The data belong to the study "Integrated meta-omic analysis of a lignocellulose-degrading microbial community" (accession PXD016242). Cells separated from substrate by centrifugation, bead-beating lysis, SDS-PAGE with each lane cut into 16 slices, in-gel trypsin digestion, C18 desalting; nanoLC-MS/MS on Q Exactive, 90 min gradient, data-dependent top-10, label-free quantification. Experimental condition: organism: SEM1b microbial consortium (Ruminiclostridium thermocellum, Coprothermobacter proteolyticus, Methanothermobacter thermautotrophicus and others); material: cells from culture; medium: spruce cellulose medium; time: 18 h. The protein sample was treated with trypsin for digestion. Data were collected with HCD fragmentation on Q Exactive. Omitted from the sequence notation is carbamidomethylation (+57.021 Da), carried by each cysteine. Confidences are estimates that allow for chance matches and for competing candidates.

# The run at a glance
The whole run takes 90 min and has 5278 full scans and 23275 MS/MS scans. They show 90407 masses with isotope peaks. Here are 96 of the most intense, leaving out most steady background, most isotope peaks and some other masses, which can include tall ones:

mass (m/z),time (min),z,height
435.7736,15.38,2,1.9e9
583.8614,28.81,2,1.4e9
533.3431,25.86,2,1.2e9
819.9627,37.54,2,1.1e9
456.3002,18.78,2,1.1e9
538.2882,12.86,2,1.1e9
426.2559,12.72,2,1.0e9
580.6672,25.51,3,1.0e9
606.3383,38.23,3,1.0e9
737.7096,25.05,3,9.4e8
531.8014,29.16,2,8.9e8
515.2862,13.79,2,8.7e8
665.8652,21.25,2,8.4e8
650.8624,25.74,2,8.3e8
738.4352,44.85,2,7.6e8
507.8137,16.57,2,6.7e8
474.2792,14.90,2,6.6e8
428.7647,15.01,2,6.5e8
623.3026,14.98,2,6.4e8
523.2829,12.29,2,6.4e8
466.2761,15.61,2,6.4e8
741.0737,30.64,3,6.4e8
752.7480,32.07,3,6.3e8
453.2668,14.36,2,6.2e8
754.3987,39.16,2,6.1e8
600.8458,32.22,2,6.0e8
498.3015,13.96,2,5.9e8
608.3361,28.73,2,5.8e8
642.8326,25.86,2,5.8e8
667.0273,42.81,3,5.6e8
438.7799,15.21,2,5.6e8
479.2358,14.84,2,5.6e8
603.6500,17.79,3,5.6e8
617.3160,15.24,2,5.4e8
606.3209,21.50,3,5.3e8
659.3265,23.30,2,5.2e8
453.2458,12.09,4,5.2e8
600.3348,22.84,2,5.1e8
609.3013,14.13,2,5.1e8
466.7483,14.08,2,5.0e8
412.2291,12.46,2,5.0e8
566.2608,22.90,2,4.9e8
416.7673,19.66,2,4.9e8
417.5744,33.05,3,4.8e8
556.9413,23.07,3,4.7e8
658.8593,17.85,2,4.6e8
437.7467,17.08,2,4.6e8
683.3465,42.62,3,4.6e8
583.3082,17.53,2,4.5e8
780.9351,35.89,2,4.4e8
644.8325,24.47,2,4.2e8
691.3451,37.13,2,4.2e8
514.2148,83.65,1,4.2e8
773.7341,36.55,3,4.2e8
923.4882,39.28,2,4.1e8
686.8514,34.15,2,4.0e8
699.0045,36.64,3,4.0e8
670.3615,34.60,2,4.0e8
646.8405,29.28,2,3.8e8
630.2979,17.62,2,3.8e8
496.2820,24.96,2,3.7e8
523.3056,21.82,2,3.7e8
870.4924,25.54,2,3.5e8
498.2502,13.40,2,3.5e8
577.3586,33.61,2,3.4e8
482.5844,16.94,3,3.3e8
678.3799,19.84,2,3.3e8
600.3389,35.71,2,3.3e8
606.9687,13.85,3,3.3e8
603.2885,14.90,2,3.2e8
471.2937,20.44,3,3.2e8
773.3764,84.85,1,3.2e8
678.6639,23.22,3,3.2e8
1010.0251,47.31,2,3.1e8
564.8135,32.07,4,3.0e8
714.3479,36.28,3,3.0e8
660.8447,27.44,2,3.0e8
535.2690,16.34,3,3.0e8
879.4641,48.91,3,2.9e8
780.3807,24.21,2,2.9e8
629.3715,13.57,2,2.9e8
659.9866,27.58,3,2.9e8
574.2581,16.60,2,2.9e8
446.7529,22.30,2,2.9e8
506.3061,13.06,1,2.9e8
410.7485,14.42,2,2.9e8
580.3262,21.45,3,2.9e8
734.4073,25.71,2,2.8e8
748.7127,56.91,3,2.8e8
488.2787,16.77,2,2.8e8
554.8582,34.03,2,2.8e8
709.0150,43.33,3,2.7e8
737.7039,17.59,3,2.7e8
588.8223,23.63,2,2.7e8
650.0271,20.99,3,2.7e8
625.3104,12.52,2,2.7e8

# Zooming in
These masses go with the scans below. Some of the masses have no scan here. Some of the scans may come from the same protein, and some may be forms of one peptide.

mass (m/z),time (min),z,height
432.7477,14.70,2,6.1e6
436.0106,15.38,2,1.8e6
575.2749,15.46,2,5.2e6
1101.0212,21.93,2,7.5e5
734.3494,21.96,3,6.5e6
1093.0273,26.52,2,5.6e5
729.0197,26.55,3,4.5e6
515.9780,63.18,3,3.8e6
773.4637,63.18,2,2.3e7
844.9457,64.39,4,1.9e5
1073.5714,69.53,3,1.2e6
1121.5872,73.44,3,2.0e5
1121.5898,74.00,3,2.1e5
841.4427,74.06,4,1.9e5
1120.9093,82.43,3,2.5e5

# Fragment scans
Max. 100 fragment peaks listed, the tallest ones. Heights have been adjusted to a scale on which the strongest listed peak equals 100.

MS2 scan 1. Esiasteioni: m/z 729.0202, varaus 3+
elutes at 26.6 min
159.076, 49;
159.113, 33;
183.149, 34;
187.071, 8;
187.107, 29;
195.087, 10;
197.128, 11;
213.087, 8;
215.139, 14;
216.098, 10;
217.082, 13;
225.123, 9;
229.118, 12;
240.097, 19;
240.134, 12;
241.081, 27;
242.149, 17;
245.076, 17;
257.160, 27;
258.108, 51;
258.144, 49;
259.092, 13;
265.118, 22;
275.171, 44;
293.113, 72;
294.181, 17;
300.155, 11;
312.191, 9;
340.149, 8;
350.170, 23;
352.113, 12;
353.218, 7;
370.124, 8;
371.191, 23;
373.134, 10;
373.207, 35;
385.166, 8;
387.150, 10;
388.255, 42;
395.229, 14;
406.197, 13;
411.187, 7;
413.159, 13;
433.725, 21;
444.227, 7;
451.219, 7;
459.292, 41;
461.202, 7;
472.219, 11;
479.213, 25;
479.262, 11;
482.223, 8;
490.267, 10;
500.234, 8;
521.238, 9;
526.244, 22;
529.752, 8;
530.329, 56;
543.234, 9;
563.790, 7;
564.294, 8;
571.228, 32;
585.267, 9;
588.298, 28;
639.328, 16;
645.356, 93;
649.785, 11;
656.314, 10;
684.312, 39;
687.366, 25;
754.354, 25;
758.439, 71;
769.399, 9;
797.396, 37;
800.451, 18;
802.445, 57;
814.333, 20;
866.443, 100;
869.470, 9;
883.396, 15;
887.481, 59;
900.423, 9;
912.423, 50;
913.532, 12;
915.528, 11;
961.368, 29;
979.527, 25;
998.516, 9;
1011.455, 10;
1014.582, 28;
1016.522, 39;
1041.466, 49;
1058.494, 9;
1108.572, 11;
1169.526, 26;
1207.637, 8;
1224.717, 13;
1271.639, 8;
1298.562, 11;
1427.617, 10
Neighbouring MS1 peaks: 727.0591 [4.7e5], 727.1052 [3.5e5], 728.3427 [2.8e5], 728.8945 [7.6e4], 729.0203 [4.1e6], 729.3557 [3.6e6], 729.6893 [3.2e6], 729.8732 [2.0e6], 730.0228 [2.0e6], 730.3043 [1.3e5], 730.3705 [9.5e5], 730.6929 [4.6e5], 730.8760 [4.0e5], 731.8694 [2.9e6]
Marked peaks: 275.17 is y2 +QK; 388.26 is y3 +L; 459.29 is y4 +A; 530.33 is y5 +A; 645.36 is y6 +D; 758.44 is y7 +L; 887.48 is y8 +E; 1016.52 is y9 +E; 159.08 is b2 +SA; 216.10 is b3 +G; 571.23 is b6 +SMH; 684.31 is b7 +L; 797.40 is b8 +L; 912.42 is b9 +D; 1041.47 is b10 +E; 521.24 is b10^2+; 1169.53 is b11 +Q; 585.27 is b11^2+; 1298.56 is b12 +E; 649.79 is b12^2+; 1427.62 is b13 +E; 257.16 is y2-H2O; 258.14 is y2-NH3; 869.47 is y8-H2O; 998.52 is y9-H2O; 563.79 is y10-H2O^2+; 1011.46 is b19-NH3^2+; 543.23 is a6; 656.31 is a7; 769.40 is a8; 187.07 is DA internal; 217.08 is DE-CO internal; 229.12 is LD internal; 240.10 is EQ-H2O internal; 241.08 is EE-H2O internal; 242.15 is LQ internal; 245.08 is DE internal; 258.11 is EQ internal; 259.09 is EE internal; 300.16 is LDA internal; 371.19 is LDAA internal; 373.13 is DEQ internal; 387.15 is EQE internal; 413.16 is GSMH internal; 479.26 is HLLD internal; 500.23 is QEEL internal; 564.29 is y10-H2O^2+ 13C
First choice: SAGSMHLLDEQEELDAALQK, probability 0.99
Source protein: 5,10-methenyltetrahydromethanopterin hydrogenase (HA285_07960, A0A7J4MXQ4, Methanothermobacter thermautotrophicus)
Probable co-eluting peptide: SVYELPAM(+15.99)GVFTK/2 at m/z 729.37, with 187.11 is b2; 350.17 is b3; 395.23 is y3; 479.21 is b4; 866.44 is y8; 979.53 is y9; 1108.57 is y10; 1271.64 is y11

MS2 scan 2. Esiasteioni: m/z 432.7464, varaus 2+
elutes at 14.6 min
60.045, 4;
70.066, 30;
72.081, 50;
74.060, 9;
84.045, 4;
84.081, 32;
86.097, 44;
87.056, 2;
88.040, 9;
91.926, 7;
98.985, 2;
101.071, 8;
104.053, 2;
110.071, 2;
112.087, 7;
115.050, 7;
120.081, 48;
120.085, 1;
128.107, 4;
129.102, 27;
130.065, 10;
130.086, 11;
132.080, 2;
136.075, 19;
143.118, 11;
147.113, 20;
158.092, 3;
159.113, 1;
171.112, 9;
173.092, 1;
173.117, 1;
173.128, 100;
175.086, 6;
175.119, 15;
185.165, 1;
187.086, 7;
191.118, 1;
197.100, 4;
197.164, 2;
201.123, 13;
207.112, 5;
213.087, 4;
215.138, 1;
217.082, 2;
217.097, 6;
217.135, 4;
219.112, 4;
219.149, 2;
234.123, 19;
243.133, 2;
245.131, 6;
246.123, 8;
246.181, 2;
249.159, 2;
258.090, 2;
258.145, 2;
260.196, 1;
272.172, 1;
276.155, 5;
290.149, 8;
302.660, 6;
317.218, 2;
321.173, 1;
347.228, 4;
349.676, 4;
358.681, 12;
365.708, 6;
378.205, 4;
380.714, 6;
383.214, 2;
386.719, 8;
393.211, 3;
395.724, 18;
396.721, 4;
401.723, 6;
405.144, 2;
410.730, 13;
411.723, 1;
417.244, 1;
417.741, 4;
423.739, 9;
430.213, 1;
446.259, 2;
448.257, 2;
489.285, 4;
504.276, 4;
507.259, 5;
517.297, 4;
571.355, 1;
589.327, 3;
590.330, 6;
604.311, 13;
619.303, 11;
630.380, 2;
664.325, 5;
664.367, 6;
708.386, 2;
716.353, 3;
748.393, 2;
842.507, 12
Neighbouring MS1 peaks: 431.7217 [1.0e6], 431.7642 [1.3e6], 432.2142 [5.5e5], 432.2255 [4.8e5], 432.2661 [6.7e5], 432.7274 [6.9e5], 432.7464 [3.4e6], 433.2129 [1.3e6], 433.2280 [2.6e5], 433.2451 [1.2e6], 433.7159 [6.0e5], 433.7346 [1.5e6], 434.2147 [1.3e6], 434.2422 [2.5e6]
Marked peaks: 147.11 is y1 +K; 276.16 is y2 +E; 446.26 is y4 +AV; 517.30 is y5 +A; 664.37 is y6 +F; 201.12 is b2 +TV; 129.10 is y1-H2O; 130.09 is y1-NH3; 258.15 is y2-H2O; 74.06 is a1; 173.13 is a2; 423.74 is precursor-H2O^2+; 290.15 is FAA internal; 72.08 is imm V; 84.05 is imm E-H2O; 84.08 is imm K-NH3; 120.08 is imm F
First choice: TVFAAVEK, probability 0.75
Source protein: TPR/glycosyl transferase domain-containing protein (Cst_c24470, L7VRJ4, Thermoclostridium stercorarium), if the peptide is right

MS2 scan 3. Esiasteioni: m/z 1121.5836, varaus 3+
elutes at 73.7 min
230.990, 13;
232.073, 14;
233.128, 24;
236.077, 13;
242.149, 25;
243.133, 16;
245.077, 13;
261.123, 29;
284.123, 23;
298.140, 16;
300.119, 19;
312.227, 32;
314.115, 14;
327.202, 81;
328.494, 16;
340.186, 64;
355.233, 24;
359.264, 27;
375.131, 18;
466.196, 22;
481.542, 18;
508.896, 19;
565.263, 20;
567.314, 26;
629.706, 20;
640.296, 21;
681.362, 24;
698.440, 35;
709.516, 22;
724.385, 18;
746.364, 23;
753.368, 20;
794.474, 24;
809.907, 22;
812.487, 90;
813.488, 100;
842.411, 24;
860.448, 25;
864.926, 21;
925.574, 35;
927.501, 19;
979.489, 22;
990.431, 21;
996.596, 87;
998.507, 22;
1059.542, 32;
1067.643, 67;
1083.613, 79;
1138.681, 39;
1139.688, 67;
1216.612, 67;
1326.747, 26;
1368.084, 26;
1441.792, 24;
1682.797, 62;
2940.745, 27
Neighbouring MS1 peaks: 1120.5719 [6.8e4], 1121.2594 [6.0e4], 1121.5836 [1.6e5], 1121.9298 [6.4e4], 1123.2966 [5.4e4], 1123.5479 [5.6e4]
Marked peaks: 359.26 is y3 +LVK; 698.44 is y6 +PEL; 812.49 is y7 +N; 925.57 is y8 +I; 996.60 is y9 +A; 1067.64 is y10 +A; 1138.68 is y11 +A; 1326.75 is y13 +GM; 242.15 is b2 +QI; 355.23 is b3 +L; 794.47 is y7-H2O; 927.50 is b8-H2O; 1216.61 is b11-H2O; 327.20 is AAAI internal; 340.19 is PEL internal; 375.13 is DGMA internal; 813.49 is y7 13C; 1139.69 is y11 13C
First choice: QILM(+15.99)TLQTMASLVETSGVDGMAAAINPELLVK via the M+2 peak, probability 0.75; alternatively QILMTLQ(+0.98)TM(+15.99)ASLVETSGVDGMAAAINPELLVK via the M+1 peak, probability 0.10; alternatively QILMTLQTM(+15.99)ASLVETSGVDGMAAAINPELLVK via the M+2 peak, probability 0.05
Source protein: 5,10-methenyltetrahydromethanopterin hydrogenase (HA285_07960, A0A7J4MXQ4, Methanothermobacter thermautotrophicus)

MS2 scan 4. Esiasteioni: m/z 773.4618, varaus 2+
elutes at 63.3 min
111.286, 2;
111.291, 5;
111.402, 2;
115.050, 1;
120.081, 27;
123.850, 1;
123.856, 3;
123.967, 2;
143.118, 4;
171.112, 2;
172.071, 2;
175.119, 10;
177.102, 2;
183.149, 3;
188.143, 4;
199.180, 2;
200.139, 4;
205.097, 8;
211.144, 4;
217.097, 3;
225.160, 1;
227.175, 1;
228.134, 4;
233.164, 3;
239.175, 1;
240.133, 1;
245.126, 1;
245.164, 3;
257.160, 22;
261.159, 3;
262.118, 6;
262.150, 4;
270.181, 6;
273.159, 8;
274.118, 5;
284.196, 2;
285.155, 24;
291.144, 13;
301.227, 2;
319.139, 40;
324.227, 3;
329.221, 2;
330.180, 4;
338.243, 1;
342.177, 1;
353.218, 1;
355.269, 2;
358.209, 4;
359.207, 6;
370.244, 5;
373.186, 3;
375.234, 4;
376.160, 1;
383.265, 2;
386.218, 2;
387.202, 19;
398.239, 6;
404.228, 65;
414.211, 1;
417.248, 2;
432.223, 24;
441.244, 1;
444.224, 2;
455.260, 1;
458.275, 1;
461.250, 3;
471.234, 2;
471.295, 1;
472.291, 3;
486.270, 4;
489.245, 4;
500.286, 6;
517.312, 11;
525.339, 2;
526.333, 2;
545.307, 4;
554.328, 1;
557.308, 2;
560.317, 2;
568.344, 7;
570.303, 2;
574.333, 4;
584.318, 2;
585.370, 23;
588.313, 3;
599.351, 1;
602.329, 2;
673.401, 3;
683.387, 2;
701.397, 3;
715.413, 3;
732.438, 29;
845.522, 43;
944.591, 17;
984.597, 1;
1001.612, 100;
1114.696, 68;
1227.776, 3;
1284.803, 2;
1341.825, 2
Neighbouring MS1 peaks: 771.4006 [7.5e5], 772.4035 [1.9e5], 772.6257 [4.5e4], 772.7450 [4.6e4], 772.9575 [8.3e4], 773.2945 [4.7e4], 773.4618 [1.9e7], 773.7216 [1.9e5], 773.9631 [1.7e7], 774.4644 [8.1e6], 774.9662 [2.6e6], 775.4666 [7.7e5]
Marked peaks: 732.44 is y7; 845.52 is y8 +L; 1001.61 is y9 +R; 1341.83 is y12 +VLQ; 205.10 is b2 +FG; 417.25 is b4 +VL; 545.31 is b5 +Q; 701.40 is b6 +R; 458.28 is b8^2+ +LT; 500.29 is y5-H2O; 358.21 is y7-NH3^2+; 984.60 is y9-NH3; 683.39 is b6-H2O; 177.10 is a2; 517.31 is a5; 270.18 is GVL internal; 398.24 is GVLQ internal; 120.08 is imm F
First choice: FGVLQRLTLADKGK, probability 0.75
Source protein: ATP-dependent DNA helicase RecG (Anamo_0385, I4BUT5, Acetomicrobium mobile), if the peptide is right

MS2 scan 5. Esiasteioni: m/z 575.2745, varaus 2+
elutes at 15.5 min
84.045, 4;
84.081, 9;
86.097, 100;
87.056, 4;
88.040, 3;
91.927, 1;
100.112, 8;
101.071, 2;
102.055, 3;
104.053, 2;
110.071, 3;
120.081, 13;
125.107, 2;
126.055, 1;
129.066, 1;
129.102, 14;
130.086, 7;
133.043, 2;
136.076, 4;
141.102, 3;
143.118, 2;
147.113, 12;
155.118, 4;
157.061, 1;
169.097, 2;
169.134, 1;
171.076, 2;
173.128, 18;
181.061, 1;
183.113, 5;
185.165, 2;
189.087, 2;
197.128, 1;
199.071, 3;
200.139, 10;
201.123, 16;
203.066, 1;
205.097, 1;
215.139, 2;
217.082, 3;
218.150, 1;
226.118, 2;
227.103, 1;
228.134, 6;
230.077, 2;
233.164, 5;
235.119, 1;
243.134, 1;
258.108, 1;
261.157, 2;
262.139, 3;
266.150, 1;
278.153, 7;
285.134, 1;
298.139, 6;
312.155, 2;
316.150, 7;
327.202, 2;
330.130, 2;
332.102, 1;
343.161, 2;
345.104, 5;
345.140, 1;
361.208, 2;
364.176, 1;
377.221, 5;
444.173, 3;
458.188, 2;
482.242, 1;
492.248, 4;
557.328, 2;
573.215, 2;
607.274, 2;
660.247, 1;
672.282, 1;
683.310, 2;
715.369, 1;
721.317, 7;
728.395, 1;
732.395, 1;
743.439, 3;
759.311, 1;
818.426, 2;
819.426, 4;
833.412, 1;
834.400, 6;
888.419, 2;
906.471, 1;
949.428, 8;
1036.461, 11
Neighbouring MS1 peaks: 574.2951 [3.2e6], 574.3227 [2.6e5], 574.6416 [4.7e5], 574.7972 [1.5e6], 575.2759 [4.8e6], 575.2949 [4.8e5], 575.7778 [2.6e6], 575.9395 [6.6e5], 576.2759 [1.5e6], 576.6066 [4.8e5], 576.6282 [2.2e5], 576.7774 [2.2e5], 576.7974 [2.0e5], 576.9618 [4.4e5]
Marked peaks: 147.11 is y1 +K; 278.15 is y2 +M; 377.22 is y3 +V; 492.25 is y4 +D; 607.27 is y5 +D; 721.32 is y6 +N; 834.40 is y7 +L; 949.43 is y8 +D; 1036.46 is y9 +S; 201.12 is b2 +LS; 316.15 is b3 +D; 129.10 is y1-H2O; 130.09 is y1-NH3; 183.11 is b2-H2O; 298.14 is b3-H2O; 173.13 is a2; 200.14 is LN-CO internal; 203.07 is SD internal; 228.13 is LN internal; 230.08 is ND internal; 330.13 is DDV internal; 343.16 is DLN internal; 345.10 is NDD internal; 444.17 is NDDV internal; 458.19 is DLND internal; 84.08 is imm K-NH3; 86.10 is imm L/I; 87.06 is imm N; 88.04 is imm D; 104.05 is imm M
First choice: LSDLNDDVMK, probability 0.70; alternatively ISDLNDDVMK, probability 0.30
The sequence fits with Ile and with Leu.
Source protein: 5,10-methenyltetrahydromethanopterin hydrogenase (HA285_07960, A0A7J4MXQ4, Methanothermobacter thermautotrophicus)

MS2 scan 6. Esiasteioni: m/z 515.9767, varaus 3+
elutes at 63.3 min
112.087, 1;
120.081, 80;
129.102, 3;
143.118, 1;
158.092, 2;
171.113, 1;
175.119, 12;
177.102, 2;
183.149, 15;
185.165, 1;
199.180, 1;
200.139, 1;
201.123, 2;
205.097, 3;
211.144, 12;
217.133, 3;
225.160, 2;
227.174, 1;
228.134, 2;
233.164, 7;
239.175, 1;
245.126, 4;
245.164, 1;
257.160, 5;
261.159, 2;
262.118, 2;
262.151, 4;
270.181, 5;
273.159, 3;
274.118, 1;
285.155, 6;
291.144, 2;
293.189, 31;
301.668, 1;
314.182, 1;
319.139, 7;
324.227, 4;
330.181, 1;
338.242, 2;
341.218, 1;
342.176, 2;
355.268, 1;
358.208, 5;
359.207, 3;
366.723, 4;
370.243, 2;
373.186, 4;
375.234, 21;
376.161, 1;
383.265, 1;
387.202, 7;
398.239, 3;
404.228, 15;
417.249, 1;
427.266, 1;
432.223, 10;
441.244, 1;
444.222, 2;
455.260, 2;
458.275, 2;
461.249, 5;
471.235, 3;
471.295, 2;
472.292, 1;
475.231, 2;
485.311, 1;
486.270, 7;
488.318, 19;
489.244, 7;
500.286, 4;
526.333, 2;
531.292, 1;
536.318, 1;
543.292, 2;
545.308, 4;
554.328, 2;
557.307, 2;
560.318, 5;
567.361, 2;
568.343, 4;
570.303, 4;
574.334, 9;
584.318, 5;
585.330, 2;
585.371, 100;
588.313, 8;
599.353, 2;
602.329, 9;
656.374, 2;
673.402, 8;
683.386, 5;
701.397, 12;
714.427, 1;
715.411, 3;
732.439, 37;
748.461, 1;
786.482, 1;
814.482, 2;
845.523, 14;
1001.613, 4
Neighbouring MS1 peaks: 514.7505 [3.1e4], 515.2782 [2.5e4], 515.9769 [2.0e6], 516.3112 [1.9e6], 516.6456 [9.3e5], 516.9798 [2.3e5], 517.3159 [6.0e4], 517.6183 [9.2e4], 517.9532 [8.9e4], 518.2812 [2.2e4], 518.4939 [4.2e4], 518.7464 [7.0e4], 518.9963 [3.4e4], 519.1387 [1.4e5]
Marked peaks: 732.44 is y7; 366.72 is y7^2+; 845.52 is y8 +L; 1001.61 is y9 +R; 205.10 is b2 +FG; 417.25 is b4 +VL; 545.31 is b5 +Q; 701.40 is b6 +R; 814.48 is b7 +L; 458.28 is b8^2+ +T; 129.10 is y1-H2O; 500.29 is y5-H2O; 714.43 is y7-H2O; 715.41 is y7-NH3; 358.21 is y7-NH3^2+; 683.39 is b6-H2O; 177.10 is a2; 270.18 is GVL internal; 341.22 is VLQ internal; 398.24 is GVLQ internal; 112.09 is imm R-NH3; 120.08 is imm F
First choice: FGVLQRLTLADKGK, probability 0.80
Source protein: ATP-dependent DNA helicase RecG (Anamo_0385, I4BUT5, Acetomicrobium mobile), if the peptide is right

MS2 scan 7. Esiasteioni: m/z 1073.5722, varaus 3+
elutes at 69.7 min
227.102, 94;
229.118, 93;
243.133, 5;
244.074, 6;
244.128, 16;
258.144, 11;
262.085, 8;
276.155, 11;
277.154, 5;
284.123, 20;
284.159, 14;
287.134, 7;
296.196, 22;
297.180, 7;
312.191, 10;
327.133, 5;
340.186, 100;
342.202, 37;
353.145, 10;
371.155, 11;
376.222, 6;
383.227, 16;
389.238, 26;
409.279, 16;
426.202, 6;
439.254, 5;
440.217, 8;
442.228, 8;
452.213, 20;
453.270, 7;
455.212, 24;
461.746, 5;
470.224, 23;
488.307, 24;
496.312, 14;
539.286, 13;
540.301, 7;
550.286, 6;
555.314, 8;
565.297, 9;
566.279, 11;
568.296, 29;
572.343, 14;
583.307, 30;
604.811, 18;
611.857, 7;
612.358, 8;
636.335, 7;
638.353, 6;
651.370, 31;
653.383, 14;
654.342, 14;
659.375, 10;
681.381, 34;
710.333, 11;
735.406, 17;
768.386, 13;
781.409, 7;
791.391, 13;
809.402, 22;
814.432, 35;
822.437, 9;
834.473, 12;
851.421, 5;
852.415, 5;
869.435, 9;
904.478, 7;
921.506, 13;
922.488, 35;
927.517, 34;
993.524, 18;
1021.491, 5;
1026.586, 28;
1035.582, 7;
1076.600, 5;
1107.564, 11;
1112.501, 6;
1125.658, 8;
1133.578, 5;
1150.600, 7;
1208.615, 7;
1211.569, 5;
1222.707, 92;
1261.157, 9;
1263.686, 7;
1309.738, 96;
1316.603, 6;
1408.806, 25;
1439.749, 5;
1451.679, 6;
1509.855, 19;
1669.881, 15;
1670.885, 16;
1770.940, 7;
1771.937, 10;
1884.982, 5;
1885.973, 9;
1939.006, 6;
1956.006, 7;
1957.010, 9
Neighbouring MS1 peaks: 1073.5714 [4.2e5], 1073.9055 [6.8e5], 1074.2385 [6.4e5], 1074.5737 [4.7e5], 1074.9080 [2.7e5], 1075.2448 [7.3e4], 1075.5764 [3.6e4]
Marked peaks: 276.16 is y2 +EK; 389.24 is y3 +L; 488.31 is y4 +V; 651.37 is y5 +Y; 814.43 is y6 +Y; 927.52 is y7 +L; 1026.59 is y8 +V; 1125.66 is y9 +V; 1222.71 is y10 +P; 611.86 is y10^2+; 1309.74 is y11 +S; 1408.81 is y12 +V; 1509.86 is y13 +T; 1669.88 is y14 +C; 1770.94 is y15 +T; 1884.98 is y16 +N; 1956.01 is y17 +A; 229.12 is b2 +DI; 342.20 is b3 +L; 439.25 is b4 +P; 568.30 is b5 +E; 681.38 is b6 +L; 1150.60 is b11; 1263.69 is b12 +I; 258.14 is y2-H2O; 1261.16 is y23-NH3^2+; 550.29 is b5-H2O; 540.30 is a5; 653.38 is a6; 227.10 is PE internal; 243.13 is EL internal; 244.07 is TC-H2O internal; 262.09 is TC internal; 277.15 is LY internal; 284.16 is VSP internal; 287.13 is ANT internal; 296.20 is PVV internal; 327.13 is YY internal; 340.19 is LPE internal; 371.16 is P(+15.99)EGA internal; 376.22 is VLY internal; 383.23 is VSPV internal; 409.28 is PVVL internal; 426.20 is YYV internal; 440.22 is LYY internal; 453.27 is ILPE internal; 470.22 is P(+15.99)EGAV internal; 539.29 is VLYY internal; 572.34 is PVVLY internal; 583.31 is P(+15.99)EGAVI internal; 735.41 is PVVLYY internal; 612.36 is y10^2+ 13C; 1670.89 is y14 13C; 1771.94 is y15 13C; 1885.97 is y16 13C; 1957.01 is y17 13C
First choice: DILPELP(+15.99)EGAVIANTCTVSPVVLYYVLEK, probability 0.70
Source protein: 5,10-methenyltetrahydromethanopterin hydrogenase (HA285_07960, A0A7J4MXQ4, Methanothermobacter thermautotrophicus), if the peptide is right

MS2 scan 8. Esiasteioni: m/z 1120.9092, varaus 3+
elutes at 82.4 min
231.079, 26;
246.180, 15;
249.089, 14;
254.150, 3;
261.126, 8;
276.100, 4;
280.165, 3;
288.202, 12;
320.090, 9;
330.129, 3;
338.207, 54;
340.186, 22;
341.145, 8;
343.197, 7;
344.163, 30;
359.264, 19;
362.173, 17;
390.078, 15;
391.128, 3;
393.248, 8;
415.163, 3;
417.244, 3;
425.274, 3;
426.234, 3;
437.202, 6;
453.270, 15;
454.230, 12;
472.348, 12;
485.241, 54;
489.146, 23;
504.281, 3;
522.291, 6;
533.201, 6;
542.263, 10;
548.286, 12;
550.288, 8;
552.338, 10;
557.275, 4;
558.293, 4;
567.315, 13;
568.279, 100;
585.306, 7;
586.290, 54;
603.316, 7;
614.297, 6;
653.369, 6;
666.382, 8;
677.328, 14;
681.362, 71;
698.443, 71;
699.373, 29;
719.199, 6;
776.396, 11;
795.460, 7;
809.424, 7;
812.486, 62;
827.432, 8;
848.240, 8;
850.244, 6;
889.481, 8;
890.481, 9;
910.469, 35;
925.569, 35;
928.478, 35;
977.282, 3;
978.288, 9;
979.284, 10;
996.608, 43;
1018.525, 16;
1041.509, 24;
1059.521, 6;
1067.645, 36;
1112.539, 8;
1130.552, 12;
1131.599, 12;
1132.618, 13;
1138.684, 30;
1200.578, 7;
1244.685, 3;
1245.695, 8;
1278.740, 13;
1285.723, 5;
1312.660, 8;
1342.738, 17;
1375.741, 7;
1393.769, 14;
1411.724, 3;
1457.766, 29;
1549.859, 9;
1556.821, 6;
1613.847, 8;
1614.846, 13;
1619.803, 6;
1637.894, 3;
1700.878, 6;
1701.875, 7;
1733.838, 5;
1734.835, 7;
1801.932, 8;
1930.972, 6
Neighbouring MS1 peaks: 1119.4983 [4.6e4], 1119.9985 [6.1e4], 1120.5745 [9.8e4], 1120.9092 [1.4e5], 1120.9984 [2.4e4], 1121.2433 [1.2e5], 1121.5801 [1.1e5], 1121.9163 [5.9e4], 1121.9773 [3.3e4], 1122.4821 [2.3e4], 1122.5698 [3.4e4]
Marked peaks: 246.18 is y2 +VK; 359.26 is y3 +L; 472.35 is y4 +L; 698.44 is y6 +PE; 812.49 is y7 +N; 925.57 is y8 +I; 996.61 is y9 +A; 1067.65 is y10 +A; 1138.68 is y11 +A; 603.32 is b5; 795.46 is y7-NH3; 338.21 is b3-NH3; 485.24 is b4-NH3; 585.31 is b5-H2O; 586.29 is b5-NH3; 699.37 is b6-NH3; 827.43 is b7-NH3; 928.48 is b8-NH3; 1059.52 is b9-NH3; 1130.55 is b10-NH3; 340.19 is PEL internal; 341.15 is NPE internal; 343.20 is TLQ internal; 344.16 is LM(+15.99)T-H2O internal; 362.17 is LM(+15.99)T internal; 453.27 is PELL internal; 454.23 is INPE internal; 552.34 is PELLV internal
First choice: QILM(+15.99)TLQTMASLVETSGVDGMAAAINPELLVK, probability 0.90
Source protein: 5,10-methenyltetrahydromethanopterin hydrogenase (HA285_07960, A0A7J4MXQ4, Methanothermobacter thermautotrophicus)

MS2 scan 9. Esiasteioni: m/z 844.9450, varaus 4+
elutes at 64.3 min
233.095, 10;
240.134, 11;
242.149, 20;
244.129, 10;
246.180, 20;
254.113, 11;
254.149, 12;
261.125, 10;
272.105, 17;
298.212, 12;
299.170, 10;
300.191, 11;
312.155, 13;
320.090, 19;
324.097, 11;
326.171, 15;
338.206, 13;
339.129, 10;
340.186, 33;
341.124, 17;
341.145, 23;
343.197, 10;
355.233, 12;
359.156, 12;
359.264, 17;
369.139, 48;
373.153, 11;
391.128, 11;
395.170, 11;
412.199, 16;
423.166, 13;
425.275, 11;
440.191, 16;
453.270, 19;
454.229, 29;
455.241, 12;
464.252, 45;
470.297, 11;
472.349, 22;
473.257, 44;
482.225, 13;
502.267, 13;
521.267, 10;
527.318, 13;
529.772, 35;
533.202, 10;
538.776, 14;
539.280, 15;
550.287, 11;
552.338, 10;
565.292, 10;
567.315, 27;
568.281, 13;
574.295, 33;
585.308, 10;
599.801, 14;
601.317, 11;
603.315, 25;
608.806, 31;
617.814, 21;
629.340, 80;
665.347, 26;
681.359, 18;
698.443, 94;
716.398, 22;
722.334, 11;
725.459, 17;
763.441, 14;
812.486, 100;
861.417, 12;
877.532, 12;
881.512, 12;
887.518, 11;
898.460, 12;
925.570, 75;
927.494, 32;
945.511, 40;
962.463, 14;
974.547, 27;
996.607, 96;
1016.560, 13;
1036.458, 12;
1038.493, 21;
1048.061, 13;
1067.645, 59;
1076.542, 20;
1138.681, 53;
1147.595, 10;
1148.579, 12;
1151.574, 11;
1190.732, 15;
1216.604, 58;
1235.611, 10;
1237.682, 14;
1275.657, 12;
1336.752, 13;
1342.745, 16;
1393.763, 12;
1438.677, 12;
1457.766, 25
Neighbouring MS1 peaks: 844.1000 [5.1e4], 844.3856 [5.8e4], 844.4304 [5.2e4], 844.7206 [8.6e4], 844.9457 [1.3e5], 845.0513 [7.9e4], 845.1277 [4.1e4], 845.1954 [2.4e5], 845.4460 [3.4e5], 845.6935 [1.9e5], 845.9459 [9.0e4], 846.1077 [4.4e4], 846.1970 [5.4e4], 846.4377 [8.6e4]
Relative to scan 8, this peptide measures about 16.05 Da heavier. Recurring here: that scan's y3, y4, y6, y7, y8, y9, y10 and y11.
Marked peaks: 246.18 is y2 +VK; 359.26 is y3 +L; 472.35 is y4 +L; 698.44 is y6 +PE; 812.49 is y7 +N; 925.57 is y8 +I; 996.61 is y9 +A; 1067.65 is y10 +A; 1138.68 is y11 +A; 1342.75 is y13 +GM(+15.99); 1457.77 is y14 +D; 242.15 is b2 +QI; 355.23 is b3 +L; 502.27 is b4 +M(+15.99); 603.32 is b5 +T; 716.40 is b6 +L; 945.51 is b8 +QT; 1076.54 is b9 +M; 1393.76 is y14-CH4SO; 338.21 is b3-NH3; 585.31 is b5-H2O; 881.51 is b8-CH4SO; 927.49 is b8-H2O; 244.13 is SGV internal; 299.17 is AIN internal; 300.19 is SLV internal; 320.09 is DGM(+15.99) internal; 340.19 is PEL internal; 341.15 is NPE internal; 343.20 is TLQ internal; 359.16 is SGVD internal; 391.13 is DGM(+15.99)A internal; 453.27 is PELL internal; 454.23 is INPE internal; 552.34 is PELLV internal
First choice: QILM(+15.99)TLQTMASLVETSGVDGM(+15.99)AAAINPELLVK, probability 0.98
Source protein: 5,10-methenyltetrahydromethanopterin hydrogenase (HA285_07960, A0A7J4MXQ4, Methanothermobacter thermautotrophicus)

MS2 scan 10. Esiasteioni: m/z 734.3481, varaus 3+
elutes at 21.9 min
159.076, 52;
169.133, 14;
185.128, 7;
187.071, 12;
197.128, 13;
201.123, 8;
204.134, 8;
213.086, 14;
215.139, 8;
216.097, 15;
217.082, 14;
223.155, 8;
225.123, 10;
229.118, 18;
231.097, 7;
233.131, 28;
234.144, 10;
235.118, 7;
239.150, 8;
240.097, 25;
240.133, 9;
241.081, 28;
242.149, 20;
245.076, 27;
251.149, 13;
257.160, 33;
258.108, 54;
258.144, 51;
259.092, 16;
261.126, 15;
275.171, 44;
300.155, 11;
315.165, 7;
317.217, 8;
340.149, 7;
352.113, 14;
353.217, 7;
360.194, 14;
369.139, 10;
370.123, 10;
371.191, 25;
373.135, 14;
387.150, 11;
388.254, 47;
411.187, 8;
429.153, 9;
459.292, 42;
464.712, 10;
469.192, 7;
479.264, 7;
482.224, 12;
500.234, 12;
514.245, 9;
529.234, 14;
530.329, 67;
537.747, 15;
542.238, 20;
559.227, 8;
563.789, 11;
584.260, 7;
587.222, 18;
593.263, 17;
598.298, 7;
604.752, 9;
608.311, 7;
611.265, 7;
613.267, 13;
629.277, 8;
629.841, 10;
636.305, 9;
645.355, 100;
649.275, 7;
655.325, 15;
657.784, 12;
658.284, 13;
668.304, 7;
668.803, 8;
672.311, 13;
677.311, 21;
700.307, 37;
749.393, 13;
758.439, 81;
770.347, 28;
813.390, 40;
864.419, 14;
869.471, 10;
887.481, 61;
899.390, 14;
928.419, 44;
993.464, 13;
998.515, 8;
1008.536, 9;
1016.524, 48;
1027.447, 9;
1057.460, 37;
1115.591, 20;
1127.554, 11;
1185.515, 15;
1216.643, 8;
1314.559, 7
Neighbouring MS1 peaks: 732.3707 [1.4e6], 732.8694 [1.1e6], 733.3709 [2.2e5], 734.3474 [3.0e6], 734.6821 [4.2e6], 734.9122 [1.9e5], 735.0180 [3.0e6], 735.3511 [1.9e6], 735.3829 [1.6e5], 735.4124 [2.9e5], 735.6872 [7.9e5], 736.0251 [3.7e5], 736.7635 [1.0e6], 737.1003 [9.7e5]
Compared with scan 1, the neutral mass is about 15.98 Da heavier. The peaks in common include scan 1's y2, y3, y4, y5, y6, y7, y8 and y9. Shifted by that mass: scan 1's b6 to 587.22, b7 to 700.31, b8 to 813.39, b9 to 928.42, b10 to 1057.46.
Marked peaks: 275.17 is y2 +QK; 388.25 is y3 +L; 459.29 is y4 +A; 530.33 is y5 +A; 645.36 is y6 +D; 758.44 is y7 +L; 887.48 is y8 +E; 1016.52 is y9 +E; 159.08 is b2 +SA; 216.10 is b3 +G; 587.22 is b6 +SM(+15.99)H; 700.31 is b7 +L; 813.39 is b8 +L; 928.42 is b9 +D; 464.71 is b9^2+; 1057.46 is b10 +E; 529.23 is b10^2+; 1185.52 is b11 +Q; 593.26 is b11^2+; 1314.56 is b12 +E; 657.78 is b12^2+; 257.16 is y2-H2O; 258.14 is y2-NH3; 869.47 is y8-H2O; 998.52 is y9-H2O; 1127.55 is y10-NH3; 563.79 is y10-H2O^2+; 636.31 is b7-CH4SO; 749.39 is b8-CH4SO; 864.42 is b9-CH4SO; 993.46 is b10-CH4SO; 584.26 is b11-H2O^2+; 649.28 is b12-NH3^2+; 559.23 is a6; 672.31 is a7; 185.13 is AL internal; 187.07 is DA internal; 201.12 is LD-CO internal; 217.08 is DE-CO internal; 223.16 is HL-CO internal; 229.12 is LD internal; 231.10 is EE-CO internal; 240.10 is EQ-H2O internal; 241.08 is EE-H2O internal; 242.15 is LQ internal; 245.08 is DE internal; 251.15 is HL internal; 258.11 is EQ internal; 259.09 is EE internal; 300.16 is LDA internal; 369.14 is EQE-H2O internal; 371.19 is LDAA internal; 373.14 is DEQ internal; 387.15 is EQE internal; 429.15 is GSM(+15.99)H internal; 500.23 is QEEL internal; 658.28 is b12^2+ 13C
First choice: SAGSM(+15.99)HLLDEQEELDAALQK, probability 0.99
Source protein: 5,10-methenyltetrahydromethanopterin hydrogenase (HA285_07960, A0A7J4MXQ4, Methanothermobacter thermautotrophicus)

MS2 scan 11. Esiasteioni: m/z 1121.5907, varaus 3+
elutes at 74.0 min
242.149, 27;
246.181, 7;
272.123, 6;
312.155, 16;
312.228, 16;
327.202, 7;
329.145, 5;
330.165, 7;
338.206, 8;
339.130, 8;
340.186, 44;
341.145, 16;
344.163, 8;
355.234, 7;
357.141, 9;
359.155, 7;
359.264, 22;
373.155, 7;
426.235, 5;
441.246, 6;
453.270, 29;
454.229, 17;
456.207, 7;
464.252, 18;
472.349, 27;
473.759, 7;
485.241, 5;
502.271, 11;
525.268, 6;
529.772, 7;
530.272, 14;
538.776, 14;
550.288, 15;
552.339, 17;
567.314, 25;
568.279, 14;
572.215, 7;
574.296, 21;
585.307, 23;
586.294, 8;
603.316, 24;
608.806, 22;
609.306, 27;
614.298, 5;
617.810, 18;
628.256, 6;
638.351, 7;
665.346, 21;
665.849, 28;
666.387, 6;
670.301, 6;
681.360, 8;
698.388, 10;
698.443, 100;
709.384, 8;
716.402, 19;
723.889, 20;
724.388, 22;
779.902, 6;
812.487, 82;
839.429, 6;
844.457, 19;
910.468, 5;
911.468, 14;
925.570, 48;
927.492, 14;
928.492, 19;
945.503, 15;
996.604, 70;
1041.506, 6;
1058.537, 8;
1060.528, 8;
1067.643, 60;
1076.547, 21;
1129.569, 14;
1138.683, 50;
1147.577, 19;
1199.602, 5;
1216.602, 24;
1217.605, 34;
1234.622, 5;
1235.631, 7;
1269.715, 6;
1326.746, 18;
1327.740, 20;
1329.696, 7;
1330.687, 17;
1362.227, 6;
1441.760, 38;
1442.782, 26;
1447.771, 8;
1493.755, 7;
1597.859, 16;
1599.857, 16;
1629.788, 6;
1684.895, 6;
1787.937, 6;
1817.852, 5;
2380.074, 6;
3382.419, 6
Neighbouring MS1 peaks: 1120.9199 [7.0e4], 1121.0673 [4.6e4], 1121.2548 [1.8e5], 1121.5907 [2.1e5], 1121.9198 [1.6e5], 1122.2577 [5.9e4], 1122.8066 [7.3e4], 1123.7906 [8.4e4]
Marked peaks: 246.18 is y2 +VK; 359.26 is y3 +L; 472.35 is y4 +L; 698.44 is y6 +PE; 812.49 is y7 +N; 925.57 is y8 +I; 996.60 is y9 +A; 1067.64 is y10 +A; 1138.68 is y11 +A; 1269.72 is y12 +M; 1326.75 is y13 +G; 1441.76 is y14 +D; 1597.86 is y16 +GV; 1684.90 is y17 +S; 242.15 is b2 +QI; 355.23 is b3 +L; 502.27 is b4 +M(+15.99); 603.32 is b5 +T; 716.40 is b6 +L; 844.46 is b7 +Q; 945.50 is b8 +T; 1076.55 is b9 +M; 1147.58 is b10 +A; 1234.62 is b11 +S; 338.21 is b3-NH3; 485.24 is b4-NH3; 585.31 is b5-H2O; 586.29 is b5-NH3; 698.39 is b6-H2O; 927.49 is b8-H2O; 1058.54 is b9-H2O; 1129.57 is b10-H2O; 1216.60 is b11-H2O; 1329.70 is b12-H2O; 1330.69 is b12-NH3; 272.12 is GVD internal; 312.16 is VET-H2O internal; 327.20 is AAAI internal; 329.15 is GVDG internal; 330.17 is VET internal; 340.19 is PEL internal; 341.15 is NPE internal; 359.16 is SGVD internal; 453.27 is PELL internal; 454.23 is INPE internal; 552.34 is PELLV internal; 928.49 is b8-H2O 13C; 1217.61 is b11-H2O 13C; 1235.63 is b11 13C; 1327.74 is y13 13C
First choice: QILM(+15.99)TLQTMASLVETSGVDGMAAAINPELLVK via the M+2 peak, probability 0.99
Source protein: 5,10-methenyltetrahydromethanopterin hydrogenase (HA285_07960, A0A7J4MXQ4, Methanothermobacter thermautotrophicus)

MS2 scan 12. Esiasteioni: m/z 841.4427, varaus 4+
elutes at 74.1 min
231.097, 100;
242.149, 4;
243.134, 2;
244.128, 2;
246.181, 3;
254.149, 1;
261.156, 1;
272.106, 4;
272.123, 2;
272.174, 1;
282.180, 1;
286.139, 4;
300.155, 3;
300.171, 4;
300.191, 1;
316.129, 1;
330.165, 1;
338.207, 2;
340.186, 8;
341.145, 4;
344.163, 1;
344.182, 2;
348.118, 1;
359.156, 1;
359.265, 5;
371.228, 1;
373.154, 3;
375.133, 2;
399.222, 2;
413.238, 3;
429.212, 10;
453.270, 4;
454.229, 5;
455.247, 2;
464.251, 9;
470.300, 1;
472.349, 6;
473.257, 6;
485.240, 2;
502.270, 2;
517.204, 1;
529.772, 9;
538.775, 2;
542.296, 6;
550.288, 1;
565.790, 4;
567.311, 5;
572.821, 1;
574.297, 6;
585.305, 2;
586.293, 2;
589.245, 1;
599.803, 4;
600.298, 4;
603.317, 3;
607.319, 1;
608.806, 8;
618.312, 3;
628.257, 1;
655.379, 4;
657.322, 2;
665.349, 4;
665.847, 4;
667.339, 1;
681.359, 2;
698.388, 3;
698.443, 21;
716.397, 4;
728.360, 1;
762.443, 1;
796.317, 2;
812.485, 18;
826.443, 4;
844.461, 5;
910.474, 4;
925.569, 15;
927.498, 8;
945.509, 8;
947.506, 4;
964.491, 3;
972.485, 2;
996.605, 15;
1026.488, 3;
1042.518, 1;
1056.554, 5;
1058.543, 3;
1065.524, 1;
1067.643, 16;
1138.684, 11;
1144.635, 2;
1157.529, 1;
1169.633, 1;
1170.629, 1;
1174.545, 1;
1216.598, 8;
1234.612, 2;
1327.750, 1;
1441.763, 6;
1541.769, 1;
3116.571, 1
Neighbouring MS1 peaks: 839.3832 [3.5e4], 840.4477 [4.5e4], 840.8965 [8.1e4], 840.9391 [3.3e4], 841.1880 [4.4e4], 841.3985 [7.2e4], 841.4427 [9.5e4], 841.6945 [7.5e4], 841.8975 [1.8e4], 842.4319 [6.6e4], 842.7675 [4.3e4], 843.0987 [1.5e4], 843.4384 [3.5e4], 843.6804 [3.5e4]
Marked peaks: 246.18 is y2 +VK; 359.27 is y3 +L; 472.35 is y4 +L; 698.44 is y6 +PE; 812.49 is y7 +N; 925.57 is y8 +I; 996.61 is y9 +A; 1067.64 is y10 +A; 1138.68 is y11 +A; 1441.76 is y14 +DGM; 242.15 is b2 +QI; 502.27 is b4 +LM(+15.99); 603.32 is b5 +T; 716.40 is b6 +L; 844.46 is b7 +Q; 945.51 is b8 +T; 1234.61 is b11 +MAS; 338.21 is b3-NH3; 485.24 is b4-NH3; 585.31 is b5-H2O; 586.29 is b5-NH3; 698.39 is b6-H2O; 826.44 is b7-H2O; 927.50 is b8-H2O; 1058.54 is b9-H2O; 1216.60 is b11-H2O; 244.13 is SGV internal; 272.12 is GVD internal; 282.18 is SLV-H2O internal; 300.19 is SLV internal; 330.17 is VET internal; 340.19 is PEL internal; 341.15 is NPE internal; 359.16 is SGVD internal; 371.23 is ASLV internal; 375.13 is DGMA internal; 453.27 is PELL internal; 454.23 is INPE internal
First choice: QILM(+15.99)TLQTMASLVETSGVDGMAAAINPELLVK via the M+2 peak, probability 0.99
Source protein: 5,10-methenyltetrahydromethanopterin hydrogenase (HA285_07960, A0A7J4MXQ4, Methanothermobacter thermautotrophicus)

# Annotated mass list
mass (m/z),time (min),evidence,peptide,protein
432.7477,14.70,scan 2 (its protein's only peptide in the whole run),TVFAAVEK (uncertain),"TPR/glycosyl transferase domain-containing protein (L7VRJ4), if the peptide is right (rests on one peptide)"
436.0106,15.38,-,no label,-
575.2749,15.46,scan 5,LSDLNDDVMK (I or L uncertain),"5,10-methenyltetrahydromethanopterin hydrogenase (A0A7J4MXQ4)"
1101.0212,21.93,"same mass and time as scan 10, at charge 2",SAGSM(+15.99)HLLDEQEELDAALQK,"5,10-methenyltetrahydromethanopterin hydrogenase (A0A7J4MXQ4)"
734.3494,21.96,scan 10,SAGSM(+15.99)HLLDEQEELDAALQK,"5,10-methenyltetrahydromethanopterin hydrogenase (A0A7J4MXQ4)"
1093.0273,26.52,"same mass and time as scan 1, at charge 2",SAGSMHLLDEQEELDAALQK,"5,10-methenyltetrahydromethanopterin hydrogenase (A0A7J4MXQ4)"
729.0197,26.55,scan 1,SAGSMHLLDEQEELDAALQK,"5,10-methenyltetrahydromethanopterin hydrogenase (A0A7J4MXQ4)"
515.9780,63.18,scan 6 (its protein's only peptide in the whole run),FGVLQRLTLADKGK (uncertain),"ATP-dependent DNA helicase RecG (I4BUT5), if the peptide is right (rests on one peptide)"
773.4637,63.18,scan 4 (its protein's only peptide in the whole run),FGVLQRLTLADKGK (uncertain),"ATP-dependent DNA helicase RecG (I4BUT5), if the peptide is right (rests on one peptide)"
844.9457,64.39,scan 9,QILM(+15.99)TLQTMASLVETSGVDGM(+15.99)AAAINPELLVK,"5,10-methenyltetrahydromethanopterin hydrogenase (A0A7J4MXQ4)"
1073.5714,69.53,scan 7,DILPELP(+15.99)EGAVIANTCTVSPVVLYYVLEK (uncertain),"5,10-methenyltetrahydromethanopterin hydrogenase (A0A7J4MXQ4), if the peptide is right"
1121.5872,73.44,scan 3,QILM(+15.99)TLQTMASLVETSGVDGMAAAINPELLVK via the M+2 peak (modification uncertain),"5,10-methenyltetrahydromethanopterin hydrogenase (A0A7J4MXQ4)"
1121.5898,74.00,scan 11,QILM(+15.99)TLQTMASLVETSGVDGMAAAINPELLVK via the M+2 peak,"5,10-methenyltetrahydromethanopterin hydrogenase (A0A7J4MXQ4)"
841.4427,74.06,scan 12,QILM(+15.99)TLQTMASLVETSGVDGMAAAINPELLVK via the M+2 peak,"5,10-methenyltetrahydromethanopterin hydrogenase (A0A7J4MXQ4)"
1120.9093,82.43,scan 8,QILM(+15.99)TLQTMASLVETSGVDGMAAAINPELLVK,"5,10-methenyltetrahydromethanopterin hydrogenase (A0A7J4MXQ4)"

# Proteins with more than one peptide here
- Scans 1, 3, 5, 8, 9, 10, 11 and 12: 3 peptides of 5,10-methenyltetrahydromethanopterin hydrogenase (HA285_07960, A0A7J4MXQ4, Methanothermobacter thermautotrophicus). These scans cover residues 236-297 of its 341 residues. Scan 7 may belong here too.